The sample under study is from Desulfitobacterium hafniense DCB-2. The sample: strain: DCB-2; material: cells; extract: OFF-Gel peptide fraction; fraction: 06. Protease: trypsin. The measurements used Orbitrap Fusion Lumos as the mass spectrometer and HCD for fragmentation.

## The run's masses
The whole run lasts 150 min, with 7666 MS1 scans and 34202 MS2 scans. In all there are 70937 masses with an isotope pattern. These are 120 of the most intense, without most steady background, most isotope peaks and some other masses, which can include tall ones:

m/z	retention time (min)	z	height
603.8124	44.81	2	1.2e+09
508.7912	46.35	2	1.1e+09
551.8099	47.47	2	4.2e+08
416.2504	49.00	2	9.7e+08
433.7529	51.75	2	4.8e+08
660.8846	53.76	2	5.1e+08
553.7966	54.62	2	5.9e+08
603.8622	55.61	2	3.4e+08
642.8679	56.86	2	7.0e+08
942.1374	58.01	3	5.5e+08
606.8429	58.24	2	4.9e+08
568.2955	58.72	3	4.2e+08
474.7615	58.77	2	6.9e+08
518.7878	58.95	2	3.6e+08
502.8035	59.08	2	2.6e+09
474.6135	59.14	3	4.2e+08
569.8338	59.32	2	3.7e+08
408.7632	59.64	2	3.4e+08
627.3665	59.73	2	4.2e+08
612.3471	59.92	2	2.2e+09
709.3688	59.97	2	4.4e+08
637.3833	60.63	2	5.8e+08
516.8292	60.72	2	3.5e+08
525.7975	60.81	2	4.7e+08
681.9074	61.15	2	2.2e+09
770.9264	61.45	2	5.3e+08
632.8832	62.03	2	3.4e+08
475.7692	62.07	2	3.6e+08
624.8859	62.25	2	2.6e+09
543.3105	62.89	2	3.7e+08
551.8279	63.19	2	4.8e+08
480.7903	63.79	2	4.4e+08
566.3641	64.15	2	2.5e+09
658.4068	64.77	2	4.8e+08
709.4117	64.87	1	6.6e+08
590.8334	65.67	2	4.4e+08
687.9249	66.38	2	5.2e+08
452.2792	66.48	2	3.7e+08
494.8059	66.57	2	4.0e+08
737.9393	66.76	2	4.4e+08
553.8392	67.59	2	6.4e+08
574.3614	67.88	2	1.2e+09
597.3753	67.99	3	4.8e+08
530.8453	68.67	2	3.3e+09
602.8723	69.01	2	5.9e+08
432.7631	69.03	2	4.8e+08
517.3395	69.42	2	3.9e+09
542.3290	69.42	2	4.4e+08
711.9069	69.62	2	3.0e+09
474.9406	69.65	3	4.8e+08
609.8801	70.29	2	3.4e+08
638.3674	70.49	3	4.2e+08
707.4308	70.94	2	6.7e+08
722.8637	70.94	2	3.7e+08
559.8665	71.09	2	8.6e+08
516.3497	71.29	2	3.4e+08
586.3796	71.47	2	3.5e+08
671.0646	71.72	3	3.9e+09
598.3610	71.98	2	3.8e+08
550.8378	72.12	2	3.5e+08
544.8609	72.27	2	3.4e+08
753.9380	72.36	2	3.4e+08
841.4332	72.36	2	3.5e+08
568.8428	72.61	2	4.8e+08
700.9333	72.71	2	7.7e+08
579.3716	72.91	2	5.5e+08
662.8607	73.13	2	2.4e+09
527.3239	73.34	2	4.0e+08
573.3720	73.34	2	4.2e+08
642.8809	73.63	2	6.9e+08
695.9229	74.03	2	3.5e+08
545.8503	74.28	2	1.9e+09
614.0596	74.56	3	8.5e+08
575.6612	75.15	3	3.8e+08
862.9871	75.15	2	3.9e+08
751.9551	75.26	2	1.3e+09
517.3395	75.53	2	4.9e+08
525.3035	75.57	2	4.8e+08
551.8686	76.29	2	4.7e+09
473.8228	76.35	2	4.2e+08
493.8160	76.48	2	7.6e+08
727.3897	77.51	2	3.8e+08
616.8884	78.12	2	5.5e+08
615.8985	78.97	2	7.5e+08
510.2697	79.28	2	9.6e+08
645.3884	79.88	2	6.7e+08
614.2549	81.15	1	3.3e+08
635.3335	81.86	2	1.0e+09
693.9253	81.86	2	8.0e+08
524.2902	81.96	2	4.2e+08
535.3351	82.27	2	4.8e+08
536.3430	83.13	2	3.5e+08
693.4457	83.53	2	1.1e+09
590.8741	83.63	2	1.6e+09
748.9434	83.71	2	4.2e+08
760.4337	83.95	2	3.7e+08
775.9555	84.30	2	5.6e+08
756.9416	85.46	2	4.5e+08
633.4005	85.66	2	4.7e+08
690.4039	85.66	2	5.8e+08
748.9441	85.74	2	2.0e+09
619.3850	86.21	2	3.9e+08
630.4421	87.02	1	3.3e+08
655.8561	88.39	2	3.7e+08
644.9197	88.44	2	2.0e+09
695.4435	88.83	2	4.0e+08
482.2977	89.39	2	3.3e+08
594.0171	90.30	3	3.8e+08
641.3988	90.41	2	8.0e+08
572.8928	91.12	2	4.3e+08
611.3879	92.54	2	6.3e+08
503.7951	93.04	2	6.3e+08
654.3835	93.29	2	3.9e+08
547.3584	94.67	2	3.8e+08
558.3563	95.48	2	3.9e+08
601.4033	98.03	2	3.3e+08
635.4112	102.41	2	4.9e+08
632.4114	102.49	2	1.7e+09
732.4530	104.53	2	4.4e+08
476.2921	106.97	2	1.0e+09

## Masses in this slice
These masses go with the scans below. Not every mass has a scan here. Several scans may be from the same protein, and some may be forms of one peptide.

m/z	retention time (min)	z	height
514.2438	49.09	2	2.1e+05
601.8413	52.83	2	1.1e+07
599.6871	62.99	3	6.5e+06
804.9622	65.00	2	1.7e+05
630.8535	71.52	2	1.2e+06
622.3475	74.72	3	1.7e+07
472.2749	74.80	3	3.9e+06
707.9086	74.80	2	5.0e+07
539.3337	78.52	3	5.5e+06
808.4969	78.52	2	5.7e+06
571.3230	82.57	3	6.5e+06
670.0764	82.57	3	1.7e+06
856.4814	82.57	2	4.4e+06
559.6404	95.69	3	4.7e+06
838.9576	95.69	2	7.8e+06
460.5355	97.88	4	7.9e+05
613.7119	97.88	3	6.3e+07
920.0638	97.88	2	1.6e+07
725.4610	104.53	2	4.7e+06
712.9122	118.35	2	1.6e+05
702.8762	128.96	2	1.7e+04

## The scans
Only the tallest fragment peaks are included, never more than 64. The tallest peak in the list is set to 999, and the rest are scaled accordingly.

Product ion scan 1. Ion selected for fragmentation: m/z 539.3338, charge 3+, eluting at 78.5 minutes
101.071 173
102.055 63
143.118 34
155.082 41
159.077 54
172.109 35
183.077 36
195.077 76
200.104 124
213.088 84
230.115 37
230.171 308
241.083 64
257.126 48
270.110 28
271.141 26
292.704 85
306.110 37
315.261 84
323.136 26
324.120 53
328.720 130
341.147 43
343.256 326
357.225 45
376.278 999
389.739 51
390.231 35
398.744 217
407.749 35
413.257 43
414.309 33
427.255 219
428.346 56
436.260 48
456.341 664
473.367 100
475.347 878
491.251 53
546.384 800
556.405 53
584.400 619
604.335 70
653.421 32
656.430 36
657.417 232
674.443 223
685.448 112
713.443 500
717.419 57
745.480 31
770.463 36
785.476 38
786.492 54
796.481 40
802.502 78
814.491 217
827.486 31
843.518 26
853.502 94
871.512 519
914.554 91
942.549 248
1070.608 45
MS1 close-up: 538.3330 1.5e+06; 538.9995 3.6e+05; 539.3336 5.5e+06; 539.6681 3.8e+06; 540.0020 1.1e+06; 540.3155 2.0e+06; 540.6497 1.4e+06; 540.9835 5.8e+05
Ions assigned:
Q immonium: 101.071
E immonium: 102.055
internal TG: 159.077
internal AQ-CO: 172.109
internal AQ: 200.104
internal TGA: 230.115
cleaved tag: 230.171
internal GAQ: 257.126
internal AQA: 271.141
a1: 315.261
b1: 343.256
y1: 376.278
a2: 428.346
b2: 456.341
y2: 475.347
y3: 546.384
a3: 556.405
b3: 584.400
y4-H2O: 656.430
y4-NH3: 657.417
y4: 674.443
a4: 685.448
b4: 713.443
y5: 745.480
y6-NH3: 785.476
a5: 786.492
b5-H2O: 796.481
y6: 802.502
b5: 814.491
a6: 843.518
b6-H2O: 853.502
b6: 871.512
a7: 914.554
b7: 942.549
b8: 1070.608
Candidate: (tmt)-LIQETGAQAVK(tmt)
Confidence: 0.99
Protein: 3-methyl-2-oxobutanoate hydroxymethyltransferase (panB, B8G1S3)

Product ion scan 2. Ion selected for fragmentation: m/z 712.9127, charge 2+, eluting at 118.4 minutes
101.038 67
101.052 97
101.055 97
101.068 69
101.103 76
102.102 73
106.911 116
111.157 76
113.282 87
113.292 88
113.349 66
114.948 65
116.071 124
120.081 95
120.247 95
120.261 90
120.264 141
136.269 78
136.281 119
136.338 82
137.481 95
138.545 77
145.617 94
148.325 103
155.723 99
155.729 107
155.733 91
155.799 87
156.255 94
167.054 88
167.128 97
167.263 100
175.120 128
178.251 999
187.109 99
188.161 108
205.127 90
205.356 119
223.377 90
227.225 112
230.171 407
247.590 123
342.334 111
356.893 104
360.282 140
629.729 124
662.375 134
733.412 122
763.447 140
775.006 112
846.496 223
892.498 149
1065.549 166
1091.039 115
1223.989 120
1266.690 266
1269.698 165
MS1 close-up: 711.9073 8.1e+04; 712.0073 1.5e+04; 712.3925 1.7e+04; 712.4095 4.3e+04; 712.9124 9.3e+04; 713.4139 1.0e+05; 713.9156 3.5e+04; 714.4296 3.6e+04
Ions assigned:
F immonium: 120.081
y1: 175.120
cleaved tag: 230.171
b3: 662.375
b4: 733.412
y7: 763.447
b5: 846.496
y8: 892.498
y9-NH3: 1065.549
Candidate: (tmt)-LW(kyn)EAIFASVR
Confidence: 0.90
Protein: Peptidase M29 aminopeptidase II (Dhaf_2902, B8FYK2)

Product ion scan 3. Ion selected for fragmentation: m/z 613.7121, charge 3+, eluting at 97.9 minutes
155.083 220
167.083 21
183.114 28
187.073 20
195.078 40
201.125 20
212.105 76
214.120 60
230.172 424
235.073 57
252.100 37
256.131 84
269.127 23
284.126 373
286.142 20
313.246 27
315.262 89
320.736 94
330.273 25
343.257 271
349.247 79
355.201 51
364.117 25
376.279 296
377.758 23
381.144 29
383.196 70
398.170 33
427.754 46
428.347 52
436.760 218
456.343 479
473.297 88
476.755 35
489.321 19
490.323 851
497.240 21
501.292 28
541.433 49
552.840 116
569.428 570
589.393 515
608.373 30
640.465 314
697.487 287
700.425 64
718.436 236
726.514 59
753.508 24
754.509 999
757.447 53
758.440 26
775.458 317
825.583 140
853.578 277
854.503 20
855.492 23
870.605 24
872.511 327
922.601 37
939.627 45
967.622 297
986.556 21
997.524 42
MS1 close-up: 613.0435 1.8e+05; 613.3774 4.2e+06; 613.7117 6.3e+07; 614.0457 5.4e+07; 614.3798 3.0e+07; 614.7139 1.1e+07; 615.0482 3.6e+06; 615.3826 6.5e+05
Ions assigned:
internal PG: 155.083
internal GE: 187.073
internal NP: 212.105
internal VN: 214.120
cleaved tag: 230.172
internal NPG: 269.127
internal PGE: 284.126
internal GEV: 286.142
a1: 315.262
b1: 343.257
y1: 376.279
internal PGEV: 383.196
internal NPGE: 398.170
y6-H2O 2+: 427.754
a2: 428.347
y6 2+: 436.760
b2: 456.343
y2-NH3: 473.297
y2: 490.323
internal PGEVN: 497.240
a3: 541.433
b3: 569.428
y3: 589.393
b4: 640.465
b5: 697.487
y4-H2O: 700.425
y4: 718.436
a6: 726.514
b6: 754.509
y5-H2O: 757.447
y5: 775.458
a7: 825.583
b7: 853.578
y6-H2O: 854.503
y6-NH3: 855.492
y6: 872.511
a8: 939.627
b8: 967.622
y7: 986.556
Candidate: (tmt)-LLLAGGVNPGEVNK(tmt)
Confidence: 0.99
Protein: NMT1/THI5 like domain protein (Dhaf_2659, B8FW73)

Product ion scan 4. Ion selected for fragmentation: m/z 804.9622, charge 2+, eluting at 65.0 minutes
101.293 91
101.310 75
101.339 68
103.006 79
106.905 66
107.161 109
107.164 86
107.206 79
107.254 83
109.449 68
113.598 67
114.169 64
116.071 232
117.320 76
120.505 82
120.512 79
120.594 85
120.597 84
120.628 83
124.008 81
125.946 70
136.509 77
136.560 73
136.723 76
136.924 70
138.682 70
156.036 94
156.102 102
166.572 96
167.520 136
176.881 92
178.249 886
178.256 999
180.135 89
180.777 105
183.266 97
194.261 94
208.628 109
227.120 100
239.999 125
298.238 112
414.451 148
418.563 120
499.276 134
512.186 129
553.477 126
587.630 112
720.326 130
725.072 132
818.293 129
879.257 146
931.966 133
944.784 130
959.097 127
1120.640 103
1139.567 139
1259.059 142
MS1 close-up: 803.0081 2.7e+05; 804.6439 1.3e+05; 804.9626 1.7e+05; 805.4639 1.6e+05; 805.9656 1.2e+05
Ions assigned: no ion series assigned
Candidate: unassigned

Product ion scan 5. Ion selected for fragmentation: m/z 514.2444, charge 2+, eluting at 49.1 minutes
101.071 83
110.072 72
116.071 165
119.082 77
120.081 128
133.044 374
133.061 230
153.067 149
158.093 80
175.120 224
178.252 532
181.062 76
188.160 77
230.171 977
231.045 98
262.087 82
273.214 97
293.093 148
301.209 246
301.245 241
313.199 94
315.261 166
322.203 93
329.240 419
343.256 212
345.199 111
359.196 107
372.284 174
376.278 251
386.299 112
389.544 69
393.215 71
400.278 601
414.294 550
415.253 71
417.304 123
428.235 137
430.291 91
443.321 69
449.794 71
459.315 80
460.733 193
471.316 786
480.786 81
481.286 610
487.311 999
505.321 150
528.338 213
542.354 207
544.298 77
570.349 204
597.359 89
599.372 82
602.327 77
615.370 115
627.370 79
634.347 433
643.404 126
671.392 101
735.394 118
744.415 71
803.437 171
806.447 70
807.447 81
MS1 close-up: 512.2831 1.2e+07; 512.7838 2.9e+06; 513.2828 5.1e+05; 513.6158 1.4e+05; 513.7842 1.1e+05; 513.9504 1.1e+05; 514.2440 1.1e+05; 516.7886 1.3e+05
Ions assigned:
C(cam) immonium: 133.044
y1: 133.061
cleaved tag: 230.171
y2: 293.093
a1: 301.245
b1: 329.240
b2: 430.291
a3: 459.315
b3: 487.311
b4-CH4SO: 570.349
b4: 634.347
b5-CH4SO: 671.392
b5: 735.394
Candidate: (tmt)-VTGM(ox)TC(cam)N
Confidence: 0.99
Protein: Copper ion binding protein (Dhaf_3726, B8FRI2)

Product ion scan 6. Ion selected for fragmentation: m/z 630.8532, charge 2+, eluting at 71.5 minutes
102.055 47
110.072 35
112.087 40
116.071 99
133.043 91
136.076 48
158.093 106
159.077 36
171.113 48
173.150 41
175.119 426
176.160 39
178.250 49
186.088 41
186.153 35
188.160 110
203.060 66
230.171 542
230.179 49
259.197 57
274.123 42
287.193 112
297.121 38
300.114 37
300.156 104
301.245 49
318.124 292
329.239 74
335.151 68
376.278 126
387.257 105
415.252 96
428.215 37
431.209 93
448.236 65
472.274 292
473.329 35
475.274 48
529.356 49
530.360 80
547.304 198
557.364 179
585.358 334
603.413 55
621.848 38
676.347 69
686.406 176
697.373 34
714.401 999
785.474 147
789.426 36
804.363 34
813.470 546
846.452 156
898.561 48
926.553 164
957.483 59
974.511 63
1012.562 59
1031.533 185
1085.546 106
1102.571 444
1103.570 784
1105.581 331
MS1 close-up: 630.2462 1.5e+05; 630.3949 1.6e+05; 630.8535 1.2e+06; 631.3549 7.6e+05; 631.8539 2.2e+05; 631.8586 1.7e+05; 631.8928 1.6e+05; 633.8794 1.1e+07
Ions assigned:
E immonium: 102.055
R-NH3 immonium: 112.087
C(cam) immonium: 133.043
y1-NH3: 158.093
internal GL: 171.113
y1: 175.119
internal QG: 186.088
cleaved tag: 230.171
a1: 259.197
internal IC(cam): 274.123
b1: 287.193
internal GLE: 300.156
y2-NH3: 318.124
y2: 335.151
a2: 387.257
b2: 415.252
internal QGLE: 428.215
y3-NH3: 431.209
y3: 448.236
b3: 472.274
y4: 547.304
a4: 557.364
b4: 585.358
parent-H2O 2+: 621.848
y5: 676.347
a5: 686.406
b5-NH3: 697.373
b5: 714.401
a6: 785.474
y6: 789.426
b6: 813.470
y7: 846.452
a7: 898.561
b7: 926.553
y8-NH3: 957.483
y8: 974.511
Candidate: (tmt)-GQGLEVIC(cam)R
Confidence: 0.99
Protein: phosphoribosylaminoimidazolesuccinocarboxamide synthase (Dhaf_0799, B8FWX6)

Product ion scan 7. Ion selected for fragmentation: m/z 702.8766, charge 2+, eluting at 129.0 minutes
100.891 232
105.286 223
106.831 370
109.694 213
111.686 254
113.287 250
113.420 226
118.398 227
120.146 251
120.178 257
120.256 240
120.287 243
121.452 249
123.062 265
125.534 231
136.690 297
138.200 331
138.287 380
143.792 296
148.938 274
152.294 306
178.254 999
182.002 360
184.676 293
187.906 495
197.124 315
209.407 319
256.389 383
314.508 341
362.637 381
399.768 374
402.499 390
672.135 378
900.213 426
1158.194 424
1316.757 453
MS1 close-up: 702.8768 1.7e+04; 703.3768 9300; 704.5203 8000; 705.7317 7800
Ions assigned: no ion series assigned
Candidate: no confident match

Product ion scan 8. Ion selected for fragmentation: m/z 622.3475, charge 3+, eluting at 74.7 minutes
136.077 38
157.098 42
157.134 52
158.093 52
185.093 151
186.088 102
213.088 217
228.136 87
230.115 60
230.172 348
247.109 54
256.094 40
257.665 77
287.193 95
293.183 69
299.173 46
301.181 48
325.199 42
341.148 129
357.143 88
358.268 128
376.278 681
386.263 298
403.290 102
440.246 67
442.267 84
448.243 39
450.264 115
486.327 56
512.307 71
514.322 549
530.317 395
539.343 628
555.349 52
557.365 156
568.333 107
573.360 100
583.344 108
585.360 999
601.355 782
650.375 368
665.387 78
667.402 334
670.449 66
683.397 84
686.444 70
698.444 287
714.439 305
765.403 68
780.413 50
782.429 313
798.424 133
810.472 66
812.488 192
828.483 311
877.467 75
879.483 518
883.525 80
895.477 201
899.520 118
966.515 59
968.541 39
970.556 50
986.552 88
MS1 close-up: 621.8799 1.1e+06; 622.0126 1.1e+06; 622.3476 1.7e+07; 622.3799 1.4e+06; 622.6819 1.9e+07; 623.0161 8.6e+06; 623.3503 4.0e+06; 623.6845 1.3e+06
Ions assigned: no ion series assigned
Candidate: unassigned

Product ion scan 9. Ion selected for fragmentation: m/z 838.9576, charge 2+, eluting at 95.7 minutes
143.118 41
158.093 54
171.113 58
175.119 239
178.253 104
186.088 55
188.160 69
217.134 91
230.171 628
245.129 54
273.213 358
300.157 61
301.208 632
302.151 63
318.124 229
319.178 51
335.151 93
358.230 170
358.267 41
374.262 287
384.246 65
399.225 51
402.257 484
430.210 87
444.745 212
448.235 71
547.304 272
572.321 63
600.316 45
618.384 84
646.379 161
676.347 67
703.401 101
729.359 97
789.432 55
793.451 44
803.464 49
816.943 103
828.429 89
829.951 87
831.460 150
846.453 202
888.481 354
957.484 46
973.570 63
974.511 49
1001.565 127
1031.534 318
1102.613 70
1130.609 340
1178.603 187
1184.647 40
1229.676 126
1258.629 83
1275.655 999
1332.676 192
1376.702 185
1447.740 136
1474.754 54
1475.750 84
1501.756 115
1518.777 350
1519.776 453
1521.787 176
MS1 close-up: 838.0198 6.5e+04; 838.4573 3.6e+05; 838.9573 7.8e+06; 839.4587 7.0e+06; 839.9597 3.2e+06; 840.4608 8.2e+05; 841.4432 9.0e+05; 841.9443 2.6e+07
Compared with scan 6, the neutral mass is about 416.21 Da heavier. Shared peaks include that scan's y1, y2, y3, y4, y5, y6, y7 and y8. Moved by the same mass: scan 6's b1 to 703.401 (b5 here), b2 to 831.460 (b6 here), b3 to 888.481 (b7 here), b4 to 1001.565 (b8 here), b5 to 1130.609 (b9 here).
Ions assigned:
internal GL-CO: 143.118
y1-NH3: 158.093
internal GL: 171.113
y1: 175.119
internal GQ: 186.088
internal PF-CO: 217.134
cleaved tag: 230.171
internal PF: 245.129
a1: 273.213
internal GLE: 300.157
b1: 301.208
internal PFG: 302.151
y2-NH3: 318.124
y2: 335.151
a2: 374.262
b2-H2O: 384.246
internal GLEV: 399.225
b2: 402.257
internal PFGQ: 430.210
y3: 448.235
y4: 547.304
internal PFGQGL: 600.316
a4: 618.384
b4: 646.379
y5: 676.347
b5: 703.401
y6: 789.432
a6: 803.464
parent-H2O 2+: 829.951
b6: 831.460
y7: 846.453
b7: 888.481
y8-NH3: 957.484
a8: 973.570
y8: 974.511
b8: 1001.565
y9: 1031.534
a9: 1102.613
b9: 1130.609
y10: 1178.603
b10: 1229.676
y11-NH3: 1258.629
y11: 1275.655
y12: 1376.702
Candidate: (tmt)-ATPFGQGLEVIC(cam)R
Confidence: 0.99
Protein: phosphoribosylaminoimidazolesuccinocarboxamide synthase (Dhaf_0799, B8FWX6)

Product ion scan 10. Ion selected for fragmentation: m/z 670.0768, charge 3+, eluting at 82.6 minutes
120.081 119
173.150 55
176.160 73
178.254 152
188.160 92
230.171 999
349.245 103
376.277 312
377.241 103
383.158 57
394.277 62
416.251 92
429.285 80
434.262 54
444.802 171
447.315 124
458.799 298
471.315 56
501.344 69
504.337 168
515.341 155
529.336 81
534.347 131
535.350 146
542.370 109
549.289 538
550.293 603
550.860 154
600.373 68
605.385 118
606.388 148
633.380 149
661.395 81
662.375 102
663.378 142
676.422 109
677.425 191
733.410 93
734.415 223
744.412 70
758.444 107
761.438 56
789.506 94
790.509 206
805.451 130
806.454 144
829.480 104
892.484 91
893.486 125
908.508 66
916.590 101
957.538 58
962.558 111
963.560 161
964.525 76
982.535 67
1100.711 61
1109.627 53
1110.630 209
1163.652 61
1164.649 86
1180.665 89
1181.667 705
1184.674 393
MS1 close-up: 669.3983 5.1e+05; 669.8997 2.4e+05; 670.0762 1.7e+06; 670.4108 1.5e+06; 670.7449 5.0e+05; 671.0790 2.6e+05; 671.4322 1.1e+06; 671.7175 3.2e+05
Ions assigned:
F immonium: 120.081
cleaved tag: 230.171
y1: 376.277
b3 2+: 394.277
y2: 447.315
b4 2+: 458.799
y3: 504.337
b5 2+: 515.341
b6 2+: 550.860
y4: 633.380
y5-NH3: 744.412
y5: 761.438
y6: 908.508
b4: 916.590
b6: 1100.711
Candidate: (tmt)-K(tmt)ISEIAFQEGAK(tmt)
Confidence: 0.99
Protein: Peptidase M29 aminopeptidase II (Dhaf_2902, B8FYK2)
Further peaks fit a co-eluting peptide: (tmt)-FGDIAASAK(tmt) (2+), giving b2 434.262, y3 534.347, b3 549.289, y4 605.385, b4 662.375, y5 676.422, b5 733.410, y6 789.506

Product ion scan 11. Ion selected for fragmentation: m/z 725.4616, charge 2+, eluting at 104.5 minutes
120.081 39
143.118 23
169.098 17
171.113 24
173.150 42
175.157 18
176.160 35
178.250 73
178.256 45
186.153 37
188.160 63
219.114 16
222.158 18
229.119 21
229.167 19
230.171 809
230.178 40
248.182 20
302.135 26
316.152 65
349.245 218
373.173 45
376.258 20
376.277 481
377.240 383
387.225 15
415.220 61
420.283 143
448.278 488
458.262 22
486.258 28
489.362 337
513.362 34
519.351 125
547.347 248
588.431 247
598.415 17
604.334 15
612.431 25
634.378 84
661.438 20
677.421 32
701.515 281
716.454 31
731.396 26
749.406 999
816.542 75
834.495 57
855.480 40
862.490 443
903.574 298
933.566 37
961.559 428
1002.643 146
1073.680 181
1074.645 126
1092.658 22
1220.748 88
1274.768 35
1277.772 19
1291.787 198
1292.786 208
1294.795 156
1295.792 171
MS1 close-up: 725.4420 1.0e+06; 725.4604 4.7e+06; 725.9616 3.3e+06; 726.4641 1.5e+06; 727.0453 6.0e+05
Ions assigned:
F immonium: 120.081
internal AV-CO: 143.118
internal AV: 171.113
internal DI: 229.119
cleaved tag: 230.171
internal VSD: 302.135
internal SDI: 316.152
a1: 349.245
internal AVSD: 373.173
y1: 376.277
b1: 377.240
internal VSDI: 415.220
a2: 420.283
b2: 448.278
y2: 489.362
a3: 519.351
b3: 547.347
y3: 588.431
b4: 634.378
y4: 701.515
parent-H2O 2+: 716.454
b5-H2O: 731.396
b5: 749.406
y5: 816.542
a6: 834.495
b6: 862.490
y6: 903.574
a7: 933.566
b7: 961.559
y7: 1002.643
y8: 1073.680
b8: 1074.645
Candidate: (tmt)-FAVSDIVIK(tmt)
Confidence: 0.99
Protein: Arsenite methyltransferase (Dhaf_1201, B8G144)

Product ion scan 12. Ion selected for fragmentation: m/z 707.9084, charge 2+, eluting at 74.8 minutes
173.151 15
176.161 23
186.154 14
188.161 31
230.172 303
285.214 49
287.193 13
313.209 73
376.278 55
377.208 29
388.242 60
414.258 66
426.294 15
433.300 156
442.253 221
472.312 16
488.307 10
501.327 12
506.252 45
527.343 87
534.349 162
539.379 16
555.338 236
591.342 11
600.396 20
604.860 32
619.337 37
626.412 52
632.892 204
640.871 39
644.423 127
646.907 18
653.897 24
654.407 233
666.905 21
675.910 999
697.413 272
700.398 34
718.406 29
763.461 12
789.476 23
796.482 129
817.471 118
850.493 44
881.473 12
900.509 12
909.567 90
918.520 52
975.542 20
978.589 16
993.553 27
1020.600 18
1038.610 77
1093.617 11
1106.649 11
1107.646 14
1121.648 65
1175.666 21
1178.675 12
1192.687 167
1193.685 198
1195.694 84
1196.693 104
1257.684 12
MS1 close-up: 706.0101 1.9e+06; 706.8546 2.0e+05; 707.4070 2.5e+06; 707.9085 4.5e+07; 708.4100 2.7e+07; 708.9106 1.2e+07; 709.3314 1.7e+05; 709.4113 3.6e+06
Ions assigned:
cleaved tag: 230.172
y1: 376.278
b1: 377.208
y2: 433.300
b2-CH4SO: 442.253
b2: 506.252
y3: 534.349
b3-CH4SO: 555.338
a3: 591.342
b3: 619.337
b4-CH4SO: 654.407
parent-CH4SO 2+: 675.910
y4: 697.413
b4-H2O: 700.398
b4: 718.406
y5: 796.482
b5-CH4SO: 817.471
b5: 881.473
y6: 909.567
b6-CH4SO: 918.520
b7-CH4SO: 975.542
y7-H2O: 1020.600
y7: 1038.610
Candidate: (tmt)-M(ox)ELVYTGK(tmt)
Confidence: 0.99
Protein: phosphoribosylaminoimidazolesuccinocarboxamide synthase (Dhaf_0799, B8FWX6)

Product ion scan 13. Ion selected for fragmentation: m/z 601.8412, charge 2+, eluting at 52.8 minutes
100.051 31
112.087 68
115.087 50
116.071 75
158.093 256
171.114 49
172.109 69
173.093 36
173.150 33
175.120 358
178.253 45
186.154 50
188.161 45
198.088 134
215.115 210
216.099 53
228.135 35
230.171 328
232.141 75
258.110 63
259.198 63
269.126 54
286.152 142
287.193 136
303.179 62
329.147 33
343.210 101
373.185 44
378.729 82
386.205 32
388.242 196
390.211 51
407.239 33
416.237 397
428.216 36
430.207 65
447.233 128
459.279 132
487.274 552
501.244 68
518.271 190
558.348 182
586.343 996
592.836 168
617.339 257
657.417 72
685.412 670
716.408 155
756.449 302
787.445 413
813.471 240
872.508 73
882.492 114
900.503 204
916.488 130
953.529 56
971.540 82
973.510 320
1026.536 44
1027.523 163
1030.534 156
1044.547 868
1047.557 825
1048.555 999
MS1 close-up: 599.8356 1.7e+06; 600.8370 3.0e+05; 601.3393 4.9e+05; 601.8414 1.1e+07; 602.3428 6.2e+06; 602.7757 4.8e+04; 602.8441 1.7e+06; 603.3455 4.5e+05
Ions assigned:
R-NH3 immonium: 112.087
y1-NH3: 158.093
internal AV: 171.114
y1: 175.120
internal AGS-H2O: 198.088
y2-NH3: 215.115
internal AGS: 216.099
internal VAG: 228.135
cleaved tag: 230.171
y2: 232.141
a1: 259.198
y3-NH3: 286.152
b1: 287.193
y3: 303.179
y4-NH3: 373.185
a2: 388.242
y4: 390.211
b2: 416.237
y5-NH3: 430.207
y5: 447.233
a3: 459.279
b3: 487.274
y6-NH3: 501.244
y6: 518.271
a4: 558.348
b4: 586.343
parent-H2O 2+: 592.836
y7: 617.339
a5: 657.417
b5: 685.412
y8: 716.408
b6: 756.449
y9: 787.445
b7: 813.471
a8: 872.508
b8-H2O: 882.492
b8: 900.503
y10: 916.488
b9-H2O: 953.529
b9: 971.540
Candidate: (tmt)-GEAVVAGSAGR
Confidence: 0.99
Protein: Copper ion binding protein (Dhaf_3726, B8FRI2)

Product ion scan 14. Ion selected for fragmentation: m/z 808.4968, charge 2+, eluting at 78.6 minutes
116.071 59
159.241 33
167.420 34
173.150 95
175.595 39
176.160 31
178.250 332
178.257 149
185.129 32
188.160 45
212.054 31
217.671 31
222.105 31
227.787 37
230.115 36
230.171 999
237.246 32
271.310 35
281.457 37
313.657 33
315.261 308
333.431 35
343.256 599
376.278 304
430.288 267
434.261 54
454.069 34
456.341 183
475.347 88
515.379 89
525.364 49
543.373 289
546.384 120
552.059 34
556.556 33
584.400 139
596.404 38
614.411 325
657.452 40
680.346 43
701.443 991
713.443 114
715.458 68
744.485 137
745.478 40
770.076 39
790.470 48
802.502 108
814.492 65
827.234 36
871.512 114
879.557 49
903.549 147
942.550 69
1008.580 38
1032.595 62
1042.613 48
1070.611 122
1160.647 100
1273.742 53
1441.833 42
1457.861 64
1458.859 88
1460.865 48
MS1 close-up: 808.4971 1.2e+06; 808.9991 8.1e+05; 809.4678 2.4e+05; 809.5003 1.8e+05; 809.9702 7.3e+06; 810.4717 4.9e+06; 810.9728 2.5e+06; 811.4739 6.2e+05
The same neutral mass as scan 1, in a different charge state and at about the same time. Recurring here: scan 1's b6, b7, b8, y1, y2, y3, y5 and y6.
Ions assigned:
internal TGA: 230.115
cleaved tag: 230.171
a1: 315.261
b1: 343.256
y1: 376.278
b2: 456.341
y2: 475.347
y3: 546.384
b3: 584.400
b4: 713.443
y5: 745.478
y6: 802.502
b5: 814.492
b6: 871.512
y7: 903.549
b7: 942.550
y8: 1032.595
a8: 1042.613
b8: 1070.611
y9: 1160.647
y10: 1273.742
Candidate: (tmt)-LIQETGAQAVK(tmt)
Confidence: 0.99
Protein: 3-methyl-2-oxobutanoate hydroxymethyltransferase (panB, B8G1S3)

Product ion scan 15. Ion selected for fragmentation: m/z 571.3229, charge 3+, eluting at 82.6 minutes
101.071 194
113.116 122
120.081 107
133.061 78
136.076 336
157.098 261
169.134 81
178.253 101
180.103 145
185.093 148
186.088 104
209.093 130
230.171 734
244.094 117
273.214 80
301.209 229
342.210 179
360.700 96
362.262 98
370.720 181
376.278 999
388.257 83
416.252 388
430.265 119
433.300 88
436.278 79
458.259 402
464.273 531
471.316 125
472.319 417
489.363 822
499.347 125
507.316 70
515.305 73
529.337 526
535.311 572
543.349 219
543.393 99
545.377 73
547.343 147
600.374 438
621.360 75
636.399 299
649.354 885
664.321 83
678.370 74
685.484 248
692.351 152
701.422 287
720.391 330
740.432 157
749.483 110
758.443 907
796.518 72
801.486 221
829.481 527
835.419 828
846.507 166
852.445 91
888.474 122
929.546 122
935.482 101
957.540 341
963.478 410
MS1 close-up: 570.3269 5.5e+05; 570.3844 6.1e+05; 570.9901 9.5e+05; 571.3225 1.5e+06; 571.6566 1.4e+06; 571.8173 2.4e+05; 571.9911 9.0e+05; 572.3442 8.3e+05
Ions assigned:
Q immonium: 101.071
Y immonium: 136.076
cleaved tag: 230.171
a1: 273.214
b1: 301.209
y1: 376.278
a2: 436.278
b2: 464.273
y2: 489.363
a3: 507.316
b3: 535.311
a4: 621.360
y3: 636.399
b4: 649.354
y4-CH4SO: 685.484
b5: 720.391
y4: 749.483
b6: 835.419
a7: 935.482
b7: 963.478
Candidate: (tmt)-AYANADQLM(ox)LK(tmt)
Confidence: 0.99
Protein: 3-methyl-2-oxobutanoate hydroxymethyltransferase (panB, B8G1S3)

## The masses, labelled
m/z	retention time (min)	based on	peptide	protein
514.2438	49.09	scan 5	(tmt)-VTGM(ox)TC(cam)N	Copper ion binding protein (B8FRI2)
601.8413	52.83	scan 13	(tmt)-GEAVVAGSAGR	Copper ion binding protein (B8FRI2)
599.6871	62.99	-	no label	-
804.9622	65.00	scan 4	no label	-
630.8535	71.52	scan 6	(tmt)-GQGLEVIC(cam)R	phosphoribosylaminoimidazolesuccinocarboxamide synthase (B8FWX6)
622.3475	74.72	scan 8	no label	-
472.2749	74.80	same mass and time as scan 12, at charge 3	(tmt)-M(ox)ELVYTGK(tmt)	phosphoribosylaminoimidazolesuccinocarboxamide synthase (B8FWX6)
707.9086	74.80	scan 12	(tmt)-M(ox)ELVYTGK(tmt)	phosphoribosylaminoimidazolesuccinocarboxamide synthase (B8FWX6)
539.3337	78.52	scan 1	(tmt)-LIQETGAQAVK(tmt)	panB
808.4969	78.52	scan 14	(tmt)-LIQETGAQAVK(tmt)	panB
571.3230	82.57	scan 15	(tmt)-AYANADQLM(ox)LK(tmt)	panB
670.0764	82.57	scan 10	(tmt)-K(tmt)ISEIAFQEGAK(tmt)	Peptidase M29 aminopeptidase II (B8FYK2)
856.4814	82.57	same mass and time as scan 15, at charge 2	(tmt)-AYANADQLM(ox)LK(tmt)	panB
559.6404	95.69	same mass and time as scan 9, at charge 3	(tmt)-ATPFGQGLEVIC(cam)R	phosphoribosylaminoimidazolesuccinocarboxamide synthase (B8FWX6)
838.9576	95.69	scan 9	(tmt)-ATPFGQGLEVIC(cam)R	phosphoribosylaminoimidazolesuccinocarboxamide synthase (B8FWX6)
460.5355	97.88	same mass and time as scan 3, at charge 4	(tmt)-LLLAGGVNPGEVNK(tmt)	NMT1/THI5 like domain protein (B8FW73)
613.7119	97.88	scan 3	(tmt)-LLLAGGVNPGEVNK(tmt)	NMT1/THI5 like domain protein (B8FW73)
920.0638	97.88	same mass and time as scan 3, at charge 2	(tmt)-LLLAGGVNPGEVNK(tmt)	NMT1/THI5 like domain protein (B8FW73)
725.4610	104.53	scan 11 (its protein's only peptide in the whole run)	(tmt)-FAVSDIVIK(tmt)	Arsenite methyltransferase (B8G144) (rests on one peptide)
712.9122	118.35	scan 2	(tmt)-LW(kyn)EAIFASVR	Peptidase M29 aminopeptidase II (B8FYK2)
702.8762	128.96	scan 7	no label	-

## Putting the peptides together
- Scans 1, 14 and 15: 2 peptides of 3-methyl-2-oxobutanoate hydroxymethyltransferase (panB, B8G1S3). These scans cover residues 102-112 and 232-242 of its 278 residues.
- Scans 2 and 10: 2 peptides of Peptidase M29 aminopeptidase II (Dhaf_2902, B8FYK2). These scans cover residues 40-51 and 167-176 of its 409 residues.
- Scans 5 and 13: 2 peptides of Copper ion binding protein (Dhaf_3726, B8FRI2). These scans cover residues 7-13 and 39-49 of its 64 residues.
- Scans 6, 9 and 12: 3 peptides of phosphoribosylaminoimidazolesuccinocarboxamide synthase (Dhaf_0799, B8FWX6). These scans cover residues 1-8 and 88-100 of its 226 residues.